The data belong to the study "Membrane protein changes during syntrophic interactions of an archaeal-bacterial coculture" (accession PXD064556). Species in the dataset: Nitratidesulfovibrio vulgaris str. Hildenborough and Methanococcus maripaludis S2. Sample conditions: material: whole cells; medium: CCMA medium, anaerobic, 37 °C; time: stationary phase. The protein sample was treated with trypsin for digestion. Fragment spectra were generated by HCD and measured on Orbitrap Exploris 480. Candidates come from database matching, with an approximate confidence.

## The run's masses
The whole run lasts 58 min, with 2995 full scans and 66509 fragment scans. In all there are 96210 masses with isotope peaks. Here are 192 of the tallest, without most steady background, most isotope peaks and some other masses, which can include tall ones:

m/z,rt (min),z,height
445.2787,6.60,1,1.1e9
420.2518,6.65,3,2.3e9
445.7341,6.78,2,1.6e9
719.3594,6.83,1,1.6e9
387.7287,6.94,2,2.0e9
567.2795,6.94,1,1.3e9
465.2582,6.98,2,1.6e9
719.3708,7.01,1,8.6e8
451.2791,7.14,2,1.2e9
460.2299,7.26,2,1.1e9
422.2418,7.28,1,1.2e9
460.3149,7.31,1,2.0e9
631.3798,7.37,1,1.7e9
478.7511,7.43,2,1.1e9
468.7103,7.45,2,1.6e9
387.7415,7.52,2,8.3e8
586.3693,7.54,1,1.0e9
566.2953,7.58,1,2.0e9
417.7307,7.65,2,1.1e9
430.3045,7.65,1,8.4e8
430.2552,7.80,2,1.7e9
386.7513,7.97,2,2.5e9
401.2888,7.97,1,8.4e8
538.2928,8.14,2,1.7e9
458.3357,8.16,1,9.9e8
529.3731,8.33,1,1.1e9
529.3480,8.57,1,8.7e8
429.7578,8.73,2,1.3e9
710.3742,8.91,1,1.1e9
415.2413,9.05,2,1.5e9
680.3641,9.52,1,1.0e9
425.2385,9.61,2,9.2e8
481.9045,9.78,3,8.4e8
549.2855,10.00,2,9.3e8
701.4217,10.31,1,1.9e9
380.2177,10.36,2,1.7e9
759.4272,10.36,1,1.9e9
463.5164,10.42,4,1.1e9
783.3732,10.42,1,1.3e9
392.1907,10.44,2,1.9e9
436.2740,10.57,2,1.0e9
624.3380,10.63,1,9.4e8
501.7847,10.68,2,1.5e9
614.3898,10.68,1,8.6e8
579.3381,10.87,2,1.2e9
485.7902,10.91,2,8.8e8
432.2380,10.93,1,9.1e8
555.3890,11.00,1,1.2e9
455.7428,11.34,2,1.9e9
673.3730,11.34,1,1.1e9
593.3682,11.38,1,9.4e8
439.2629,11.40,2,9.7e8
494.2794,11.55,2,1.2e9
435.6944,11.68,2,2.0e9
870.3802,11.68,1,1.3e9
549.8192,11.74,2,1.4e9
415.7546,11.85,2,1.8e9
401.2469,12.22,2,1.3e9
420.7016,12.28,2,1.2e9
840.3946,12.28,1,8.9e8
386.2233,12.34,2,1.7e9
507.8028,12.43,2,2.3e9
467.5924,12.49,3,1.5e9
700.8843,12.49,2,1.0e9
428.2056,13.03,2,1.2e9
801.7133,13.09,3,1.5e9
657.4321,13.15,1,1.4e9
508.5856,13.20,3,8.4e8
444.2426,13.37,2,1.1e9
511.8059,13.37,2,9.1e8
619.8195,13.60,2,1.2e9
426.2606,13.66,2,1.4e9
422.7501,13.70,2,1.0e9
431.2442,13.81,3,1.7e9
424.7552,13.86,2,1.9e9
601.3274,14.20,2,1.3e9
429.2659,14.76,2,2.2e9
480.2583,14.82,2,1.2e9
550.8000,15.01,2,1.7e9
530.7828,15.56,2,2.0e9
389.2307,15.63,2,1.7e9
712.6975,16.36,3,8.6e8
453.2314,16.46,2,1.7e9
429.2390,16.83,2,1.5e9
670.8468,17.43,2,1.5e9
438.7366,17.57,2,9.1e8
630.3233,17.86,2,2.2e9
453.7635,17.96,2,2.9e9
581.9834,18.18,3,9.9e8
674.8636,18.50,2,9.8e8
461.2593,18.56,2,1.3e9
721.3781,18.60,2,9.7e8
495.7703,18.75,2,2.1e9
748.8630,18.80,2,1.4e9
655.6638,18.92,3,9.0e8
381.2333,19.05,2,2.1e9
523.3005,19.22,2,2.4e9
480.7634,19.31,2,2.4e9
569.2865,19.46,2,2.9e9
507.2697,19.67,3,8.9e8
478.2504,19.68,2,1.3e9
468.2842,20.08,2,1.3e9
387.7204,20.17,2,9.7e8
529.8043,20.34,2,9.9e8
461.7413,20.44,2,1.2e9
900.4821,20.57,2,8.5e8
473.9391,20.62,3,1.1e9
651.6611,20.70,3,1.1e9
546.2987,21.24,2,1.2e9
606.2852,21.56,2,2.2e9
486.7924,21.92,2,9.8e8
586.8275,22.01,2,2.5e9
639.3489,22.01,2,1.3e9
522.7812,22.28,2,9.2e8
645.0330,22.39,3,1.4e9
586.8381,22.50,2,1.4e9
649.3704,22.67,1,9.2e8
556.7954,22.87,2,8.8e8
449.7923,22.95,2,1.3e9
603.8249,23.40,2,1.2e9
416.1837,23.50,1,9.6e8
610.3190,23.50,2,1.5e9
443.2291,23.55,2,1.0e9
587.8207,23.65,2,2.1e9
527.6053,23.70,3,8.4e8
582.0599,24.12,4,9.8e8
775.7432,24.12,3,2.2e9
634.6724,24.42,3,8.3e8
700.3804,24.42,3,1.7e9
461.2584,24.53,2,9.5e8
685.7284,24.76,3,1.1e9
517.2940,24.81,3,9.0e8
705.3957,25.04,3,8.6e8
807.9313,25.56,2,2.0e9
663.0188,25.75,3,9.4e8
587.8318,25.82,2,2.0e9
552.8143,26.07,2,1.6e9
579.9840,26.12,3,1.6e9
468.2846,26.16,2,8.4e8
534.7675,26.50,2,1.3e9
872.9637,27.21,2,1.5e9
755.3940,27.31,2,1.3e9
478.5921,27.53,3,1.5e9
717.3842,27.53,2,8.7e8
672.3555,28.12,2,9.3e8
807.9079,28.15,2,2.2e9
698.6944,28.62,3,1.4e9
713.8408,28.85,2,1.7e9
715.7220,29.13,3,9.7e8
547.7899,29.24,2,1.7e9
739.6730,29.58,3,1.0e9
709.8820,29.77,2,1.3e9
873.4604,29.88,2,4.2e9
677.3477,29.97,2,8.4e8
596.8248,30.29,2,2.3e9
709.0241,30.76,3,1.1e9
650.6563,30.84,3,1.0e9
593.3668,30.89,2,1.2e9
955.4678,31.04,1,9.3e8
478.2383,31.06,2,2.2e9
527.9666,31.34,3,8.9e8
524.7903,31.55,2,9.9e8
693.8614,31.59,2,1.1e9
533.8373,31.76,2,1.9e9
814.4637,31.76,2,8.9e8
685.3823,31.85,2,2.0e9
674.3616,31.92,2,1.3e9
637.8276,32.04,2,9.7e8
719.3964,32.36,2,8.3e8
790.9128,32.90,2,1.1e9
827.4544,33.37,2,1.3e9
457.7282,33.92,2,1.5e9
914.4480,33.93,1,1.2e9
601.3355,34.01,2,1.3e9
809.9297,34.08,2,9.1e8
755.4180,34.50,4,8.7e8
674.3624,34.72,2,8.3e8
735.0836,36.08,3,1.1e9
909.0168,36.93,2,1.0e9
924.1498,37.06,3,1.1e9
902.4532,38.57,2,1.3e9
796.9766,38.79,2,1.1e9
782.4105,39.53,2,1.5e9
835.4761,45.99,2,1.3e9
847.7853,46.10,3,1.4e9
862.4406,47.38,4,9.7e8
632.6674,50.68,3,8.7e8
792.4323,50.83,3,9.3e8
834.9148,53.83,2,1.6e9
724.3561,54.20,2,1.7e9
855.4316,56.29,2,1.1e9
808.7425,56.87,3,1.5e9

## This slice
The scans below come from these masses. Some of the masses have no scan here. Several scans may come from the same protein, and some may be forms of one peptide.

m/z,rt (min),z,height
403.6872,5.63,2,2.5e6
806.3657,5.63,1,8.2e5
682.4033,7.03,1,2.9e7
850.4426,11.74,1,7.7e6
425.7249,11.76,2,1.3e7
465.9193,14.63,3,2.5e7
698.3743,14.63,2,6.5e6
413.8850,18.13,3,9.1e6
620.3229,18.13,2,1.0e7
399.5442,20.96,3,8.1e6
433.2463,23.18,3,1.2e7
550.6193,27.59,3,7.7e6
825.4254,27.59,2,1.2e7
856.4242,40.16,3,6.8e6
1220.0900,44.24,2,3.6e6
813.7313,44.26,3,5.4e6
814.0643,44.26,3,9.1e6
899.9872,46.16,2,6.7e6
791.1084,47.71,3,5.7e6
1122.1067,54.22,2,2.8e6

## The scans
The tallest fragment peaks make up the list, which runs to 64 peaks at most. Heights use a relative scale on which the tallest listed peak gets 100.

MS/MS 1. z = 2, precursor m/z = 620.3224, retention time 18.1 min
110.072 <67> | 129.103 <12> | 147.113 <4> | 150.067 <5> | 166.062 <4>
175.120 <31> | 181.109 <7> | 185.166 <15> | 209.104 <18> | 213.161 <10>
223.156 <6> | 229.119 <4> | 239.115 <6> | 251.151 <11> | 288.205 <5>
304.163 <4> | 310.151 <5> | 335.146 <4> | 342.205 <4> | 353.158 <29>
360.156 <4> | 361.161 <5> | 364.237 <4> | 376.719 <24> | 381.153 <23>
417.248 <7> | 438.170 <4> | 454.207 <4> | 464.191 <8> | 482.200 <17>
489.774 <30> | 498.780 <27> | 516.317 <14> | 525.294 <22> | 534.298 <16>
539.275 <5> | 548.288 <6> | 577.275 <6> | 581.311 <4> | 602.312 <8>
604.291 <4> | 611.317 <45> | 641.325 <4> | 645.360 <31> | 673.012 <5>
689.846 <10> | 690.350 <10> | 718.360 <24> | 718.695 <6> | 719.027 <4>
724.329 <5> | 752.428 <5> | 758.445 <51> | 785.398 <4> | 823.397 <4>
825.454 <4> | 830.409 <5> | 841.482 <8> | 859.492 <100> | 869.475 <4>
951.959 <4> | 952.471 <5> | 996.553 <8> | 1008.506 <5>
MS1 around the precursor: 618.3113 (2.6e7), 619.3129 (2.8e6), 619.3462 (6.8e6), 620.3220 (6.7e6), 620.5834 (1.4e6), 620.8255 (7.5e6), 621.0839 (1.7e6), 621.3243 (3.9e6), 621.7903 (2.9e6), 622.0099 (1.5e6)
Peak labels:
175.120: y1
304.163: y2
417.248: y3
516.317: y4
645.360: y5
758.445: y6
859.492: y7
996.553: y8
498.780: y8++
534.298: y9++
381.153: b4
482.200: b5
724.329: b7
823.397: b8
841.482: y7-H2O
489.774: y8-H2O++
525.294: y9-H2O++
464.191: b5-H2O
577.275: b6-H2O
353.158: a4
454.207: a5
611.317: precursor-H2O++
181.109: internal AH-CO
185.166: internal VL-CO
209.104: internal AH
213.161: internal VL
229.119: internal EV
239.115: internal HT
310.151: internal AHT
342.205: internal IEV
110.072: immonium H
Candidates:
1. GDAHTIEVLER: 99%
Source protein: Conserved archaeal protein (MMP0141, Q6M0X7, Methanococcus maripaludis)

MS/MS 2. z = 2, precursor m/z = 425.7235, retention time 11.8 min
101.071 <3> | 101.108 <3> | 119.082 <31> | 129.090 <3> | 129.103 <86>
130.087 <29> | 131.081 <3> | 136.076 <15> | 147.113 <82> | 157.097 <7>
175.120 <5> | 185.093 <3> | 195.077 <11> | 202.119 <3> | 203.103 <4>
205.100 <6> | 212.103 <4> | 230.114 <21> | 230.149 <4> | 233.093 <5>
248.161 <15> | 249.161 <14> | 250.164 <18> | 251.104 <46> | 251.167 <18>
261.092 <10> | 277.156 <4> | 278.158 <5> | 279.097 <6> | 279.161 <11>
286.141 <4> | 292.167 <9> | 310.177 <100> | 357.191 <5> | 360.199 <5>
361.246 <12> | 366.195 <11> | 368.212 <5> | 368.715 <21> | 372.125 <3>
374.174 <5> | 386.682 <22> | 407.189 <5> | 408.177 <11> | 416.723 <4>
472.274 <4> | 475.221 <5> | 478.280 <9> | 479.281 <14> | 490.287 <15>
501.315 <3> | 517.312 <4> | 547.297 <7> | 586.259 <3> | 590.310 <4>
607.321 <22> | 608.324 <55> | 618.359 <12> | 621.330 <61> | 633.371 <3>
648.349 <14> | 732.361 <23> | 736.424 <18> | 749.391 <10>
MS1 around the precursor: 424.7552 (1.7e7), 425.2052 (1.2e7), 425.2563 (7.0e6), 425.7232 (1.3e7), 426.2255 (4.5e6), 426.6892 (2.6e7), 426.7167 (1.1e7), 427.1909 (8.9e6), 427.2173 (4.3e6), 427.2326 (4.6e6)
Peak labels:
147.113: y1
248.161: y2
361.246: y3
490.287: y4
621.330: y5
749.391: y6
230.114: b2
129.103: y1-H2O
130.087: y1-NH3
230.149: y2-H2O
472.274: y4-H2O
732.361: y6-NH3
366.195: y6-H2O++
212.103: b2-H2O
586.259: b5-NH3
202.119: a2
374.174: internal MEL
475.221: internal MELT
101.071: immonium Q
101.108: immonium K
Candidates:
1. TQMELTK: 99%
Source protein: Conserved archaeal protein (MMP0141, Q6M0X7, Methanococcus maripaludis)

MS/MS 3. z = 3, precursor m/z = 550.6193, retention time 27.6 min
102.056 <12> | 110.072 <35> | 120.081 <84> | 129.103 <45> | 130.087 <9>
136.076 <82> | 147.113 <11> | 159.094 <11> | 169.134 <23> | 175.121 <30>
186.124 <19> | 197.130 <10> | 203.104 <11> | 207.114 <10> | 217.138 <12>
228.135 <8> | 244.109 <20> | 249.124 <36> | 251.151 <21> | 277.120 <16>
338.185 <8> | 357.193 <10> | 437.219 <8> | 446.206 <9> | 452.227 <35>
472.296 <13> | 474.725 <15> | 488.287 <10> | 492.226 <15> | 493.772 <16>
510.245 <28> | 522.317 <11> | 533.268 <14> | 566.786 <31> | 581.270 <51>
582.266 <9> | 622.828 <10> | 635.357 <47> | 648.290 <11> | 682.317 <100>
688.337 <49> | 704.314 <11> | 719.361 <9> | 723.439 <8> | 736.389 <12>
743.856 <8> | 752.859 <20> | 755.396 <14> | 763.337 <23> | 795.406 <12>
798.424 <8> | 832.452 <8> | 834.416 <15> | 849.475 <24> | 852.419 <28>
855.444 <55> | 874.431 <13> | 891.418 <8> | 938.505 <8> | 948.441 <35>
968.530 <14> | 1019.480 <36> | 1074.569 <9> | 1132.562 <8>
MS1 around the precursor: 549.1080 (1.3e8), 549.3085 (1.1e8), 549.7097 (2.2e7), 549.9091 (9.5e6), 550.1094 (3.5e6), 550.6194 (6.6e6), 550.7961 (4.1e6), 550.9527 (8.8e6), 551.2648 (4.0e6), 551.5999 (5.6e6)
Peak labels:
175.121: y1
338.185: y2
452.227: y3
581.270: y4
682.317: y5
795.406: y6
852.419: y7
472.296: b4
635.357: b5
798.424: b6
855.444: b7
968.530: b8
834.416: y7-H2O
752.859: y12-NH3++
228.135: b4-NH3++
169.134: internal PV-CO
197.130: internal PV
102.056: immonium E
120.081: immonium F
136.076: immonium Y
Candidates:
1. KPVFYYGLTENYR: 99%
Source protein: Conserved archaeal protein (MMP0141, Q6M0X7, Methanococcus maripaludis)

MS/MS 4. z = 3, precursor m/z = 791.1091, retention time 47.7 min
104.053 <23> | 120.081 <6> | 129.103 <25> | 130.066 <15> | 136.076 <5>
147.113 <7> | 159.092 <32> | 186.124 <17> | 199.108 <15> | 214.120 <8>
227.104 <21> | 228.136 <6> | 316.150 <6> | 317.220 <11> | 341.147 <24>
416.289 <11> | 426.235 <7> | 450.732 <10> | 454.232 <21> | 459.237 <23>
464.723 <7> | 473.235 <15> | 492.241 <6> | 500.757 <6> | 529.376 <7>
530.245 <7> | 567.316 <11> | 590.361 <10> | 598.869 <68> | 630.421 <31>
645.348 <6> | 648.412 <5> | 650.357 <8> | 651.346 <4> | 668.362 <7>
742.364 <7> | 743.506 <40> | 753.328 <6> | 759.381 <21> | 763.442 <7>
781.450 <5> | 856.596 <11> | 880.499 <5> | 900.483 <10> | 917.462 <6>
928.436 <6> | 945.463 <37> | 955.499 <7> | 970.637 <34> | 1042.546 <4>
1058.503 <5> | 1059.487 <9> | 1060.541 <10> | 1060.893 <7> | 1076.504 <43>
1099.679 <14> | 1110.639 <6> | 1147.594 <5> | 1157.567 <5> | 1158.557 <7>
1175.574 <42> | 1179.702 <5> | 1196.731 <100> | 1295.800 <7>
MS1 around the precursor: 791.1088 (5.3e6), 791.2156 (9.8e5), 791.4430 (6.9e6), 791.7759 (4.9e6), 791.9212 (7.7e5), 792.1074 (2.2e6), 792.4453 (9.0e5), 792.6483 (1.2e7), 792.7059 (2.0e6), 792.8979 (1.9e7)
Peak labels:
147.113: y1
317.220: y3
416.289: y4
529.376: y5
630.421: y6
743.506: y7
856.596: y8
970.637: y9
1099.679: y10
1196.731: y11
598.869: y11++
1295.800: y12
759.381: b6
945.463: b7
473.235: b7++
1076.504: b8
1175.574: b9
129.103: y1-H2O
1179.702: y11-NH3
590.361: y11-NH3++
928.436: b7-NH3
464.723: b7-NH3++
1058.503: b8-H2O
530.245: b8-NH3++
1157.567: b9-H2O
917.462: a7
199.108: internal PE-CO
227.104: internal PE
228.136: internal NL
341.147: internal PEN
454.232: internal PENL
567.316: internal PENLI
668.362: internal PENLIT
104.053: immonium M
159.092: immonium W
Candidates:
1. KTWTQNWMVPENLITIVGLK: 99%
Source protein: Conserved archaeal protein (MMP0141, Q6M0X7, Methanococcus maripaludis)

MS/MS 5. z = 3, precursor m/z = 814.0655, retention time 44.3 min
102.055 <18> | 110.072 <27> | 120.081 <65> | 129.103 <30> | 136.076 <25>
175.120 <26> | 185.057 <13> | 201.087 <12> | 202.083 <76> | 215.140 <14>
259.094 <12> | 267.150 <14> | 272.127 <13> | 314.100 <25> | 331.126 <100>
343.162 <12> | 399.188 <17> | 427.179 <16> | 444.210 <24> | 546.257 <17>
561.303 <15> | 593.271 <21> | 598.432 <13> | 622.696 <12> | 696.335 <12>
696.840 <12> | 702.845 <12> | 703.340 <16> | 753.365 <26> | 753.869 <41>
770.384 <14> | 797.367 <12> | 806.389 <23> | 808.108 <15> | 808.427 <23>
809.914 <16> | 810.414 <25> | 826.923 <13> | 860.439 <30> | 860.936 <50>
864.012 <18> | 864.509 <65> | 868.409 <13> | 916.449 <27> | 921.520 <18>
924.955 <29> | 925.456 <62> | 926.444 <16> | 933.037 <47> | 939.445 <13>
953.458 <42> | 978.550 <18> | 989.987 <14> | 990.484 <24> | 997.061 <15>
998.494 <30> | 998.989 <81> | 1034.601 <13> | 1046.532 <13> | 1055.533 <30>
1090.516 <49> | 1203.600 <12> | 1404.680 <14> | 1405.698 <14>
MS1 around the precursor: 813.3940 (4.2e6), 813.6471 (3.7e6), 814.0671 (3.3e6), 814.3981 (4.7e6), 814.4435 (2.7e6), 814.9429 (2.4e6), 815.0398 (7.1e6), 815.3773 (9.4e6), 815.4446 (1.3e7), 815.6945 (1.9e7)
Peak labels:
175.120: y1
593.271: y5
806.389: y7
953.458: y8
1090.516: y9
1203.600: y10
1404.680: y12
702.845: y12++
753.365: y13++
809.914: y14++
860.439: y15++
924.955: y16++
998.494: y17++
202.083: b2
331.126: b3
444.210: b4
989.987: y17-NH3++
185.057: b2-NH3
314.100: b3-NH3
427.179: b4-NH3
916.449: b8-H2O
215.140: internal TL
102.055: immonium E
110.072: immonium H
120.081: immonium F
753.869: y13++ 13C
810.414: y14++ 13C
860.936: y15++ 13C
925.456: y16++ 13C
990.484: y17-NH3++ 13C
998.989: y17++ 13C
Candidates:
1. SNELFETLTSNIHFNVTEMGR as its M+1 isotope: 99%
Source protein: Conserved archaeal protein (MMP0141, Q6M0X7, Methanococcus maripaludis)

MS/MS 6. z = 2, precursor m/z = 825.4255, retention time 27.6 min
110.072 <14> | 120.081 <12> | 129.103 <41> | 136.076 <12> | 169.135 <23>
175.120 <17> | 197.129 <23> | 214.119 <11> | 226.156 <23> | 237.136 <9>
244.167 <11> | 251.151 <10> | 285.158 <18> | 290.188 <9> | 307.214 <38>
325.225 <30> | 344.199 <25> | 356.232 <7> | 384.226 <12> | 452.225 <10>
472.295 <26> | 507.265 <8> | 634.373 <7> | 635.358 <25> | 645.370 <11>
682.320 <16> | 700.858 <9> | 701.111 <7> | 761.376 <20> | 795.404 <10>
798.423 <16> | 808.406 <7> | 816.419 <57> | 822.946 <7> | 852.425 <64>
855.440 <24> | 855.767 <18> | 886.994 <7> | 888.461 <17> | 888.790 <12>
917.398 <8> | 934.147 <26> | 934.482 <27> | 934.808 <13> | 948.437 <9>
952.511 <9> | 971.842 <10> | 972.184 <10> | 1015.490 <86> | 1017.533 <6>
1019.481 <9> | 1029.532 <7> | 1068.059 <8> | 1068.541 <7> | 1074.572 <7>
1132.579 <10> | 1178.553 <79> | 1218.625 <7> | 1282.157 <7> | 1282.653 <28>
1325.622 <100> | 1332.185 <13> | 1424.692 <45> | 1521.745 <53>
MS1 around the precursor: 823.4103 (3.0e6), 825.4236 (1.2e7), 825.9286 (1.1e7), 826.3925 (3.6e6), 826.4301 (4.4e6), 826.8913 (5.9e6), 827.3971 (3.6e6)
The same neutral mass as scan 3, in a different charge state and at about the same time. The peaks in common include that scan's b5, b6, b7, y1, y3, y5, y6 and y7.
Peak labels:
175.120: y1
452.225: y3
682.320: y5
795.404: y6
852.425: y7
1015.490: y8
1178.553: y9
1325.622: y10
1424.692: y11
1521.745: y12
761.376: y12++
226.156: b2
325.225: b3
472.295: b4
635.358: b5
798.423: b6
855.440: b7
307.214: b3-H2O
816.419: precursor-H2O++
169.135: internal PV-CO
197.129: internal PV
344.199: internal PVF
507.265: internal PVFY
120.081: immonium F
136.076: immonium Y
Candidates:
1. KPVFYYGLTENYR: 99%
Source protein: Conserved archaeal protein (MMP0141, Q6M0X7, Methanococcus maripaludis)

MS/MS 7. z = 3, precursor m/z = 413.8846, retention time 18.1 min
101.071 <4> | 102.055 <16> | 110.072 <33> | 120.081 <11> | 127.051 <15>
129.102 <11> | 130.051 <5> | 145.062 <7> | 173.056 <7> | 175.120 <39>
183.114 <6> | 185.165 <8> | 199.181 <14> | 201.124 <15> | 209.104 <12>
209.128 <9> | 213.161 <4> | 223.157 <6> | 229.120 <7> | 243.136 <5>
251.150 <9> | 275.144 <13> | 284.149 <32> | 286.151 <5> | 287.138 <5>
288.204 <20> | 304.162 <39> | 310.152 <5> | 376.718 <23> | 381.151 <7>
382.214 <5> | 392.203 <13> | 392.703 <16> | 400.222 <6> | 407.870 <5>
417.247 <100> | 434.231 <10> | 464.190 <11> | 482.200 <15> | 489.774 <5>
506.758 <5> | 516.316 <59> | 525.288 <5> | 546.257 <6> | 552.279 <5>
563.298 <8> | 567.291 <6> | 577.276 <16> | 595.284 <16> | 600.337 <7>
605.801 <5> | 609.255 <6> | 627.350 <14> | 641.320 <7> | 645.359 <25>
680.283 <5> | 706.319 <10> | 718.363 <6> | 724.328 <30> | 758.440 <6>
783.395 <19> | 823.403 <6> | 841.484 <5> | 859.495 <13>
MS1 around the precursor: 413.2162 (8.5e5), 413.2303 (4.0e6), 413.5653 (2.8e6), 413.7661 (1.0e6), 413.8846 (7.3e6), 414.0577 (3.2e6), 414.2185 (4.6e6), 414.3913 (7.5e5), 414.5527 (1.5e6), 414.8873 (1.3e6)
The same neutral mass as scan 1, in a different charge state and at about the same time. Shared peaks include scan 1's b8, y1, y2, y3, y4, y5, y6 and y7.
Peak labels:
175.120: y1
304.162: y2
417.247: y3
209.128: y3++
516.316: y4
645.359: y5
758.440: y6
859.495: y7
173.056: b2
381.151: b4
482.200: b5
595.284: b6
724.328: b7
823.403: b8
286.151: y2-H2O
287.138: y2-NH3
400.222: y3-NH3
627.350: y5-H2O
841.484: y7-H2O
489.774: y8-H2O++
525.288: y9-H2O++
464.190: b5-H2O
577.276: b6-H2O
706.319: b7-H2O
145.062: a2
567.291: a6
185.165: internal VL-CO
201.124: internal EV-CO
209.104: internal AH
213.161: internal VL
229.120: internal EV
243.136: internal IE
310.152: internal AHT
102.055: immonium E
110.072: immonium H
Candidates:
1. GDAHTIEVLER: 99%
Source protein: Conserved archaeal protein (MMP0141, Q6M0X7, Methanococcus maripaludis)

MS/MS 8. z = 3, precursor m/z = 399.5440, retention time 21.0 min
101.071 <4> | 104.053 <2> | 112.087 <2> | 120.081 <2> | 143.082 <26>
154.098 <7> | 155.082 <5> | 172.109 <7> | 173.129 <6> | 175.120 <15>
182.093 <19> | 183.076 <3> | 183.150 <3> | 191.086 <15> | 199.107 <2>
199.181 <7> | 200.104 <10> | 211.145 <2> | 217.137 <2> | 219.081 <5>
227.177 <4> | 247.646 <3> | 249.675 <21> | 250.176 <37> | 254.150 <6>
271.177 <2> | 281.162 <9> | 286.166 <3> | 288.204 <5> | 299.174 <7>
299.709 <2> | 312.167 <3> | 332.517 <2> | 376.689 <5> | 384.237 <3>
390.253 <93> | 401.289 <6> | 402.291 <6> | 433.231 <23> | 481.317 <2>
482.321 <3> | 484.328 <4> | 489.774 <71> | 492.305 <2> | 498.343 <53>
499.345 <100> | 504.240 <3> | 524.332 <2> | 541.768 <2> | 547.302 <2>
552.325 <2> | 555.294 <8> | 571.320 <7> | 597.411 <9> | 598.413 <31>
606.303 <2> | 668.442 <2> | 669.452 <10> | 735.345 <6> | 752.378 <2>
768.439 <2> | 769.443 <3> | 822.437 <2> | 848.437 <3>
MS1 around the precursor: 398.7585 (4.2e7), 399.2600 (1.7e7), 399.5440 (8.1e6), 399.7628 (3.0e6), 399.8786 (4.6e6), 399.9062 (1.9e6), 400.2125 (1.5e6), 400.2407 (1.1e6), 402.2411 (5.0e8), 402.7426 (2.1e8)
Peak labels:
175.120: y1
247.646: y3++
312.167: y4++
752.378: y5
376.689: y5++
433.231: y6++
489.774: y7++
555.294: y8++
219.081: b2
606.303: y4-NH3
735.345: y5-NH3
848.437: y6-NH3
191.086: a2
104.053: immonium M
112.087: immonium R-NH3
Candidates:
1. SMLLEEYRR: 99%
Source protein: Conserved archaeal protein (MMP0141, Q6M0X7, Methanococcus maripaludis)
Likely also present: QAVPLLR (2+), giving b2 200.104, y2 288.204, b3 299.174, y3 401.289, y4 498.343, y5 597.411

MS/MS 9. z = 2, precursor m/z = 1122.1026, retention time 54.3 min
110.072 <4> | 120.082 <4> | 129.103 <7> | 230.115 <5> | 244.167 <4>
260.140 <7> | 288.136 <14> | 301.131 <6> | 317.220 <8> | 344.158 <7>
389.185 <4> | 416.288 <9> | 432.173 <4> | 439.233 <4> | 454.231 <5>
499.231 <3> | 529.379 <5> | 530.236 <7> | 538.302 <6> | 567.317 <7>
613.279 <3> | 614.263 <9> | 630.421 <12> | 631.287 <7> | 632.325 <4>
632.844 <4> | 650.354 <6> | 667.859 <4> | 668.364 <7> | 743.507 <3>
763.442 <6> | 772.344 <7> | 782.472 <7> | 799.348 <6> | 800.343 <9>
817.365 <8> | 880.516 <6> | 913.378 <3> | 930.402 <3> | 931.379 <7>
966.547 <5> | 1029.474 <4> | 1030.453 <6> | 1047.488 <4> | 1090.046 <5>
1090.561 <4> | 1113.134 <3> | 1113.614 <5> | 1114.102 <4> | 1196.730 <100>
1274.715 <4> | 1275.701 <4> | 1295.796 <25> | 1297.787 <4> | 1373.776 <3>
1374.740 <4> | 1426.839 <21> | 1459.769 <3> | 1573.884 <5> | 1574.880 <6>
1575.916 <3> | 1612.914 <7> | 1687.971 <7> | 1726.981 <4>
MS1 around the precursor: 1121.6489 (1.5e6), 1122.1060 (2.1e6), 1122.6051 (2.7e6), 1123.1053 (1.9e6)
Against scan 4, this peptide measures about 128.11 Da lighter. The peaks in common include scan 4's y3, y4, y5, y6, y7, y11 and y12. Moved by the same mass: scan 4's b7 to 817.365 (b6 here).
Peak labels:
317.220: y3
416.288: y4
529.379: y5
630.421: y6
743.507: y7
1196.730: y11
1295.796: y12
1426.839: y13
1612.914: y14
1726.981: y15
288.136: b2
389.185: b3
631.287: b5
817.365: b6
1047.488: b8
129.103: y1-H2O
499.231: b4-H2O
613.279: b5-H2O
614.263: b5-NH3
799.348: b6-H2O
800.343: b6-NH3
930.402: b7-H2O
931.379: b7-NH3
1029.474: b8-H2O
1030.453: b8-NH3
260.140: a2
230.115: internal TQ
301.131: internal NW
344.158: internal TQN
432.173: internal NWM
454.231: internal PENL
530.236: internal WTQN
567.317: internal PENLI
668.364: internal PENLIT
Candidates:
1. TWTQNWMVPENLITIVGLK: 99%
Source protein: Conserved archaeal protein (MMP0141, Q6M0X7, Methanococcus maripaludis)

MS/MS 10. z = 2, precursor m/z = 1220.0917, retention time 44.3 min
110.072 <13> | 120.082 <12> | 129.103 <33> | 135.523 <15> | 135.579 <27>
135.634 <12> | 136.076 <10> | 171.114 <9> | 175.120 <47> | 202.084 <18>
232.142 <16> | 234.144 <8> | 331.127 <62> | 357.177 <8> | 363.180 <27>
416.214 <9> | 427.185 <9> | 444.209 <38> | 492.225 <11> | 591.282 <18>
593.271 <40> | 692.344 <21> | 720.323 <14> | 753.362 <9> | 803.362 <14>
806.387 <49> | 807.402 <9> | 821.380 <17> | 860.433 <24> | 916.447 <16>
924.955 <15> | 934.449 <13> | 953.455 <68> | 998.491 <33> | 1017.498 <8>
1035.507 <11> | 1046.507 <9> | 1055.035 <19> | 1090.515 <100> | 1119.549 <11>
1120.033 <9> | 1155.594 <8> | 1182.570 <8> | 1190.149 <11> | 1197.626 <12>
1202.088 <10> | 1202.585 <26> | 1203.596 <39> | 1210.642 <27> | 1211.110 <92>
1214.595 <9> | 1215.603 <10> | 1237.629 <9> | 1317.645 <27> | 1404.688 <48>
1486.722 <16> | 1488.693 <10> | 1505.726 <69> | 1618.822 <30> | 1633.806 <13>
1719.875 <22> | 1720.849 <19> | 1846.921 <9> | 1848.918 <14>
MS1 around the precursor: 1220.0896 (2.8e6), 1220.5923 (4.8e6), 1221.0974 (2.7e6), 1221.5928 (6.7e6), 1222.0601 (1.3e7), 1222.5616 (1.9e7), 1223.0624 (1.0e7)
Peak labels:
175.120: y1
232.142: y2
363.180: y3
492.225: y4
593.271: y5
692.344: y6
806.387: y7
953.455: y8
1090.515: y9
1203.596: y10
1317.645: y11
1404.688: y12
1505.726: y13
753.362: y13++
1618.822: y14
1719.875: y15
860.433: y15++
1848.918: y16
924.955: y16++
998.491: y17++
1055.035: y18++
1119.549: y19++
202.084: b2
331.127: b3
444.209: b4
591.282: b5
720.323: b6
821.380: b7
934.449: b8
1035.507: b9
1486.722: b13
1633.806: b14
1846.921: b16
1488.693: y13-NH3
1046.507: y18-NH3++
427.185: b4-NH3
803.362: b7-H2O
916.447: b8-H2O
1017.498: b9-H2O
416.214: a4
357.177: internal NEL
110.072: immonium H
120.082: immonium F
Candidates:
1. SNELFETLTSNIHFNVTEMGR: 99%
Source protein: Conserved archaeal protein (MMP0141, Q6M0X7, Methanococcus maripaludis)

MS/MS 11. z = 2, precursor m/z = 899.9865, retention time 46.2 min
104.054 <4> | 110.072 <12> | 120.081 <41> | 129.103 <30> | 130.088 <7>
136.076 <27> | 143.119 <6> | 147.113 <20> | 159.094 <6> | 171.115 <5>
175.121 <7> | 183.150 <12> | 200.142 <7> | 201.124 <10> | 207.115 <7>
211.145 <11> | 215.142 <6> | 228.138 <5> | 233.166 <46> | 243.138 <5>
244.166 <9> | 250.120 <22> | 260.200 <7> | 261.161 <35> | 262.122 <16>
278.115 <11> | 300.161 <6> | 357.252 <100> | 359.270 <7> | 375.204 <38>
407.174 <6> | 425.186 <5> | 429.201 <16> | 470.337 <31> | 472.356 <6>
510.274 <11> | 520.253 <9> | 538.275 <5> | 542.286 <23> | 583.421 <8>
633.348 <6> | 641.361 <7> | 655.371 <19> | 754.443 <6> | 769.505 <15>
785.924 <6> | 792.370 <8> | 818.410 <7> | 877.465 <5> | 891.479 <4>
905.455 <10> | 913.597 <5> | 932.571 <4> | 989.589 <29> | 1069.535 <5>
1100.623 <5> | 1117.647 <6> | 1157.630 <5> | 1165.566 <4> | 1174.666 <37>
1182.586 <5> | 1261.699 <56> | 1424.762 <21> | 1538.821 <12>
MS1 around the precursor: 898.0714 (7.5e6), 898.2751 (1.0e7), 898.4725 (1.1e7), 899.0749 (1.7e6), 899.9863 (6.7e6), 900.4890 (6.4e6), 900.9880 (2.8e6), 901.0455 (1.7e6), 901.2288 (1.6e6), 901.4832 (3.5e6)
Peak labels:
147.113: y1
260.200: y2
357.252: y3
470.337: y4
583.421: y5
769.505: y6
932.571: y7
989.589: y8
1117.647: y9
1174.666: y10
1261.699: y11
1424.762: y12
1538.821: y13
261.161: b2
375.204: b3
538.275: b4
129.103: y1-H2O
130.088: y1-NH3
1100.623: y9-NH3
1157.630: y10-NH3
520.253: b4-H2O
792.370: b7-H2O
233.166: a2
510.274: a4
891.479: precursor-NH3++
183.150: internal LP-CO
211.145: internal LP
250.120: internal NY-CO
262.122: internal FN
278.115: internal NY
407.174: internal GYW
425.186: internal FNY
120.081: immonium F
136.076: immonium Y
159.094: immonium W
Candidates:
1. LFNYSGQGYWLLPLK: 99%
Source protein: Conserved archaeal protein (MMP0141, Q6M0X7, Methanococcus maripaludis)

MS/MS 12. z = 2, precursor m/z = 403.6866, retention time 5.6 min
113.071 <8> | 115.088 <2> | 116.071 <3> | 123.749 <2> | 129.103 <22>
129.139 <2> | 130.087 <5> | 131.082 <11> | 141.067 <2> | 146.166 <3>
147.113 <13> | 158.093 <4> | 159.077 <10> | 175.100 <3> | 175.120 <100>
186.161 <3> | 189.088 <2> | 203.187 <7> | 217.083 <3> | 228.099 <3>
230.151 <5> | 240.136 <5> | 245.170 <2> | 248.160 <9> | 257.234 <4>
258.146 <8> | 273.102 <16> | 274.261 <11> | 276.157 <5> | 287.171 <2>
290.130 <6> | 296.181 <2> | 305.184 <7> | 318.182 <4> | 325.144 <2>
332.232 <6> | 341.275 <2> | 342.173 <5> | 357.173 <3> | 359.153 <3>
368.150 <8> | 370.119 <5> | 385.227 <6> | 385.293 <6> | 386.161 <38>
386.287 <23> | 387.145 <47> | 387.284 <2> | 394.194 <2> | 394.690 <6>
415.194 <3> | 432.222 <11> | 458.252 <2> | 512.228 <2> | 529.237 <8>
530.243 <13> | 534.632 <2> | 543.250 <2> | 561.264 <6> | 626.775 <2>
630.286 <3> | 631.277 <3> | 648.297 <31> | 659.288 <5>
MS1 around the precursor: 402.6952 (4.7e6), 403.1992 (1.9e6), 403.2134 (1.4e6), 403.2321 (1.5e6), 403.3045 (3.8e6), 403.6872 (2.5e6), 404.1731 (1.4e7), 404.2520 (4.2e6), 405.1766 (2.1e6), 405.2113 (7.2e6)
Peak labels:
147.113: y1
318.182: y3
432.222: y4
561.264: y5
648.297: y6
159.077: b2
129.103: y1-H2O
130.087: y1-NH3
415.194: y4-NH3
543.250: y5-H2O
630.286: y6-H2O
631.277: y6-NH3
141.067: b2-H2O
228.099: b3-H2O
131.082: a2
Candidates:
1. GTSENGNK: 99%
Source protein: Conserved archaeal protein (MMP0141, Q6M0X7, Methanococcus maripaludis)

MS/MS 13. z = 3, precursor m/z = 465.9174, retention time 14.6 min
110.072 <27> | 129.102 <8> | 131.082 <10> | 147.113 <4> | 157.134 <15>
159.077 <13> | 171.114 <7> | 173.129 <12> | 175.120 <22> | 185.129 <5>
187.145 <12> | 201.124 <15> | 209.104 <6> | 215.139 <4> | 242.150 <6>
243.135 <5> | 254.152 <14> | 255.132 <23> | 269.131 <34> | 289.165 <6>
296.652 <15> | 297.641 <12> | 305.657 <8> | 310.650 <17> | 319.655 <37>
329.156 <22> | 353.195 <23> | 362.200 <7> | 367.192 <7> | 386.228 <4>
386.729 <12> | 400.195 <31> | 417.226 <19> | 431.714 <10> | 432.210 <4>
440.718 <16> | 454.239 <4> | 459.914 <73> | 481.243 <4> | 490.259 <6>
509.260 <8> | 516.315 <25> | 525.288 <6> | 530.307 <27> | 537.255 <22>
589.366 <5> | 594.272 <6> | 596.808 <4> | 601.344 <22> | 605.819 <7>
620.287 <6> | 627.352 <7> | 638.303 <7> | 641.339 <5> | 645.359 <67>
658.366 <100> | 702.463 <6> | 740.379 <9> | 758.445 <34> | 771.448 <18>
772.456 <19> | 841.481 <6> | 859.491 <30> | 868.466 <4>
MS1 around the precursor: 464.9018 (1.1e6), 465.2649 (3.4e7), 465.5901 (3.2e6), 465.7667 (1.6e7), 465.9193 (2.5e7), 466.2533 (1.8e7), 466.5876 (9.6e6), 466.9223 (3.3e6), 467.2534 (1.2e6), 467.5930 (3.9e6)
Against scan 7, the neutral mass is about 156.10 Da heavier. Shared peaks include that scan's y1, y4, y5, y6 and y7. Moved by the same mass: scan 7's b2 to 329.156 (b3 here), b4 to 537.255 (b5 here), b5 to 638.303 (b6 here).
Peak labels:
175.120: y1
516.315: y4
645.359: y5
758.445: y6
859.491: y7
329.156: b3
400.195: b4
537.255: b5
269.131: b5++
638.303: b6
319.655: b6++
440.718: b8++
627.352: y5-H2O
841.481: y7-H2O
525.288: y9-H2O++
620.287: b6-H2O
310.650: b6-H2O++
367.192: b7-H2O++
431.714: b8-H2O++
432.210: b8-NH3++
481.243: b9-H2O++
509.260: a5
459.914: precursor-H2O+++
187.145: internal TI-CO
209.104: internal AH
215.139: internal TI
243.135: internal IE
110.072: immonium H
Candidates:
1. RGDAHTIEVLER: 99%
Source protein: Conserved archaeal protein (MMP0141, Q6M0X7, Methanococcus maripaludis)
Likely also present: ASLGALQNR (2+), giving b2 159.077, y2 289.165, y4 530.307, y5 601.344, y6 658.366, y7 771.448

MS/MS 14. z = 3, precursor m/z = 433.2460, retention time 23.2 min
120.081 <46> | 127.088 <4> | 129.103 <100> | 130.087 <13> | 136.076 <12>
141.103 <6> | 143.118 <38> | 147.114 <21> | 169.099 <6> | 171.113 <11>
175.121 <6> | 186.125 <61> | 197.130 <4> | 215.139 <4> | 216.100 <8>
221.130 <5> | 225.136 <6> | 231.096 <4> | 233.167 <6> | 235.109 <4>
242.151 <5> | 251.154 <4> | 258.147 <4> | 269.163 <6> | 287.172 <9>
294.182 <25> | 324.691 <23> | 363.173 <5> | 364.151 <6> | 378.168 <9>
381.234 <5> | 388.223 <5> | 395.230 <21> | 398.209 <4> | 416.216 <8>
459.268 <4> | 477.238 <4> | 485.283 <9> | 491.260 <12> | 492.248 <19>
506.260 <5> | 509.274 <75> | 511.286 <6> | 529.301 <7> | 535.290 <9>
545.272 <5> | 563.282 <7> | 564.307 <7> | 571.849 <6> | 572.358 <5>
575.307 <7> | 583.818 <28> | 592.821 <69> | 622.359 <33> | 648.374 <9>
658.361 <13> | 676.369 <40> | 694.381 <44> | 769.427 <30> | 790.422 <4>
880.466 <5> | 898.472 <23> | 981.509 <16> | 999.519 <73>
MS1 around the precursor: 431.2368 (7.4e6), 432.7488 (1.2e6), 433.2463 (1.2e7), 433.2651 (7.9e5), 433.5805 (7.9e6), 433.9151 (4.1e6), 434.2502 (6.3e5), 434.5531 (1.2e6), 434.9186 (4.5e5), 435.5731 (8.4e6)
Peak labels:
147.114: y1
294.182: y2
395.230: y3
509.274: y4
622.359: y5
769.427: y6
898.472: y7
999.519: y8
564.307: y9++
592.821: y10++
171.113: b2
529.301: b5
676.369: b6
129.103: y1-H2O
130.087: y1-NH3
491.260: y4-H2O
492.248: y4-NH3
880.466: y7-H2O
981.509: y8-H2O
583.818: y10-H2O++
141.103: b3-H2O++
511.286: b5-H2O
658.361: b6-H2O
143.118: a2
648.374: a6
186.125: internal GK
216.100: internal NT
231.096: internal TE
269.163: internal GKT-H2O
287.172: internal GKT
378.168: internal TEF
416.216: internal GKTE
506.260: internal KTEF
120.081: immonium F
Candidates:
1. IGKTEFINTFK: 99%
Source protein: Conserved archaeal protein (MMP0141, Q6M0X7, Methanococcus maripaludis)

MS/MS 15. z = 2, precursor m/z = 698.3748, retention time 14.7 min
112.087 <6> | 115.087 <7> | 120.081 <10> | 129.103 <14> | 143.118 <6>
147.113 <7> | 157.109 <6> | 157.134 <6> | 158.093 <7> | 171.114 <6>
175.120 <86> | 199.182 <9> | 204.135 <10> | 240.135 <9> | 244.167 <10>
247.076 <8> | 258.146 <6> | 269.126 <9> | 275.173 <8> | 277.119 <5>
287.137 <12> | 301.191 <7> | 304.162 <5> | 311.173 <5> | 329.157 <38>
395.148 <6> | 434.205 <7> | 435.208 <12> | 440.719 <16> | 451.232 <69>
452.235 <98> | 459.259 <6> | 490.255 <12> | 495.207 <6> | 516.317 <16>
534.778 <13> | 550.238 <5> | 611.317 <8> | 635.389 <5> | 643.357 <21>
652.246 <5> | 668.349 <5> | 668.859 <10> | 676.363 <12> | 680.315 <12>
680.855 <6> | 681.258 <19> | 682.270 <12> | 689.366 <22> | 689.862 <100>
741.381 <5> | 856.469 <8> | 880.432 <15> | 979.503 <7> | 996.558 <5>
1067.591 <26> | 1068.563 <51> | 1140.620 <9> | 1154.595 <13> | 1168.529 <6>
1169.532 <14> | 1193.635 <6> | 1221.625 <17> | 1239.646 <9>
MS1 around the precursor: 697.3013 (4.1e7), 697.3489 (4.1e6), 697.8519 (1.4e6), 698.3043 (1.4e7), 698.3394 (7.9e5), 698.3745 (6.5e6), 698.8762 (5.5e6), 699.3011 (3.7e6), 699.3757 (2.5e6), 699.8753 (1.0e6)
Same neutral mass as scan 13, at another charge and at about the same time. The peaks in common include scan 13's b3, b8++, y1 and y4.
Peak labels:
175.120: y1
304.162: y2
516.317: y4
996.558: y8
1067.591: y9
1239.646: y11
329.157: b3
880.432: b8
440.719: b8++
979.503: b9
490.255: b9++
1221.625: b11
611.317: b11++
157.109: y1-H2O
158.093: y1-NH3
287.137: y2-NH3
1193.635: a11
689.366: precursor-H2O++
689.862: precursor-NH3++
112.087: immonium R-NH3
Candidates:
1. RGDAHTIEVLER: 99%
Source protein: Conserved archaeal protein (MMP0141, Q6M0X7, Methanococcus maripaludis)

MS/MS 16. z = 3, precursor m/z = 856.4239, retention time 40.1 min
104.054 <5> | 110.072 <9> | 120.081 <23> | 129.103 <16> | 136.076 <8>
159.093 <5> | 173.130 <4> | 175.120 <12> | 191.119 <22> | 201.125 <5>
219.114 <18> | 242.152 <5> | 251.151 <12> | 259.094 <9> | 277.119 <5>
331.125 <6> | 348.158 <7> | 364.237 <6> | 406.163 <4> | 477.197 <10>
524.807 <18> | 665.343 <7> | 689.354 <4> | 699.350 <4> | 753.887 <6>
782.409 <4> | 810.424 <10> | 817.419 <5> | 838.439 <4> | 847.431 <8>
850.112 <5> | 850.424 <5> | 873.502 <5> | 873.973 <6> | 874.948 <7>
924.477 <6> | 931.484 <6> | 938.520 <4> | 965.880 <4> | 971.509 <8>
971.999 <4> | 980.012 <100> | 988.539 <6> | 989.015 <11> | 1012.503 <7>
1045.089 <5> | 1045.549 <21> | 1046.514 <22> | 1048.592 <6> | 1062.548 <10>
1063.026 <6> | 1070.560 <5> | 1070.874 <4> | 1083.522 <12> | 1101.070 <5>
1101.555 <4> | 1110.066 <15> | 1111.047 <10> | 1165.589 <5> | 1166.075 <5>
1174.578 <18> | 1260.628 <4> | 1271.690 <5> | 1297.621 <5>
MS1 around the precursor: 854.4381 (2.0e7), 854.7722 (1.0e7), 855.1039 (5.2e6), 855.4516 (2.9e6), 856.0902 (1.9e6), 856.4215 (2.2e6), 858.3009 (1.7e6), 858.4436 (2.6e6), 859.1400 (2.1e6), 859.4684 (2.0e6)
Peak labels:
175.120: y1
689.354: y11++
753.887: y12++
810.424: y13++
874.948: y14++
931.484: y15++
980.012: y16++
1045.549: y17++
1110.066: y18++
1174.578: y19++
219.114: b2
348.158: b3
477.197: b4
971.509: y16-NH3++
1101.070: y18-H2O++
1101.555: y18-NH3++
1165.589: y19-H2O++
1166.075: y19-NH3++
191.119: a2
850.424: precursor-NH3+++
173.130: internal TV-CO
201.125: internal TV
259.094: internal EE
277.119: internal FE
406.163: internal FEE
104.054: immonium M
110.072: immonium H
120.081: immonium F
136.076: immonium Y
Candidates:
1. AFEEMPLEIEAEAQTVYFHRR as its M+1 isotope: 90%
Source protein: Organic solvent tolerance protein, putative (DVU_0954, Q72DH5, Nitratidesulfovibrio vulgaris)

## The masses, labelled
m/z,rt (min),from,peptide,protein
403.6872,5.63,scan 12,GTSENGNK,Conserved archaeal protein (Q6M0X7)
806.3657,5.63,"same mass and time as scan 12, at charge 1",GTSENGNK,Conserved archaeal protein (Q6M0X7)
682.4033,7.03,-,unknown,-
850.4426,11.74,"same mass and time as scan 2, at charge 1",TQMELTK,Conserved archaeal protein (Q6M0X7)
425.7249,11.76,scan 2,TQMELTK,Conserved archaeal protein (Q6M0X7)
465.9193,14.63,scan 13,RGDAHTIEVLER,Conserved archaeal protein (Q6M0X7)
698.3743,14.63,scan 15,RGDAHTIEVLER,Conserved archaeal protein (Q6M0X7)
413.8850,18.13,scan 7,GDAHTIEVLER,Conserved archaeal protein (Q6M0X7)
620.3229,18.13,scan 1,GDAHTIEVLER,Conserved archaeal protein (Q6M0X7)
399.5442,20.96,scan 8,SMLLEEYRR,Conserved archaeal protein (Q6M0X7)
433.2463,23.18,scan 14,IGKTEFINTFK,Conserved archaeal protein (Q6M0X7)
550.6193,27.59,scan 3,KPVFYYGLTENYR,Conserved archaeal protein (Q6M0X7)
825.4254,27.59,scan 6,KPVFYYGLTENYR,Conserved archaeal protein (Q6M0X7)
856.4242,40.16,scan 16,AFEEMPLEIEAEAQTVYFHRR as its M+1 isotope,"Organic solvent tolerance protein, putative (Q72DH5)"
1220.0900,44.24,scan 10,SNELFETLTSNIHFNVTEMGR,Conserved archaeal protein (Q6M0X7)
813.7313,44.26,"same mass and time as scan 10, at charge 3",SNELFETLTSNIHFNVTEMGR,Conserved archaeal protein (Q6M0X7)
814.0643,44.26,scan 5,SNELFETLTSNIHFNVTEMGR as its M+1 isotope,Conserved archaeal protein (Q6M0X7)
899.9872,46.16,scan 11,LFNYSGQGYWLLPLK,Conserved archaeal protein (Q6M0X7)
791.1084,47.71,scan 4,KTWTQNWMVPENLITIVGLK,Conserved archaeal protein (Q6M0X7)
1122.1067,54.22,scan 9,TWTQNWMVPENLITIVGLK,Conserved archaeal protein (Q6M0X7)

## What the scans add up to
- Scans 1, 2, 3, 4, 5, 6, 7, 8, 9, 10, 11, 12, 13, 14 and 15: 11 peptides of Conserved archaeal protein (MMP0141, Q6M0X7, Methanococcus maripaludis). These scans cover residues 2-42, 46-58, 66-73, 109-139 and 174-195 of its 290 residues.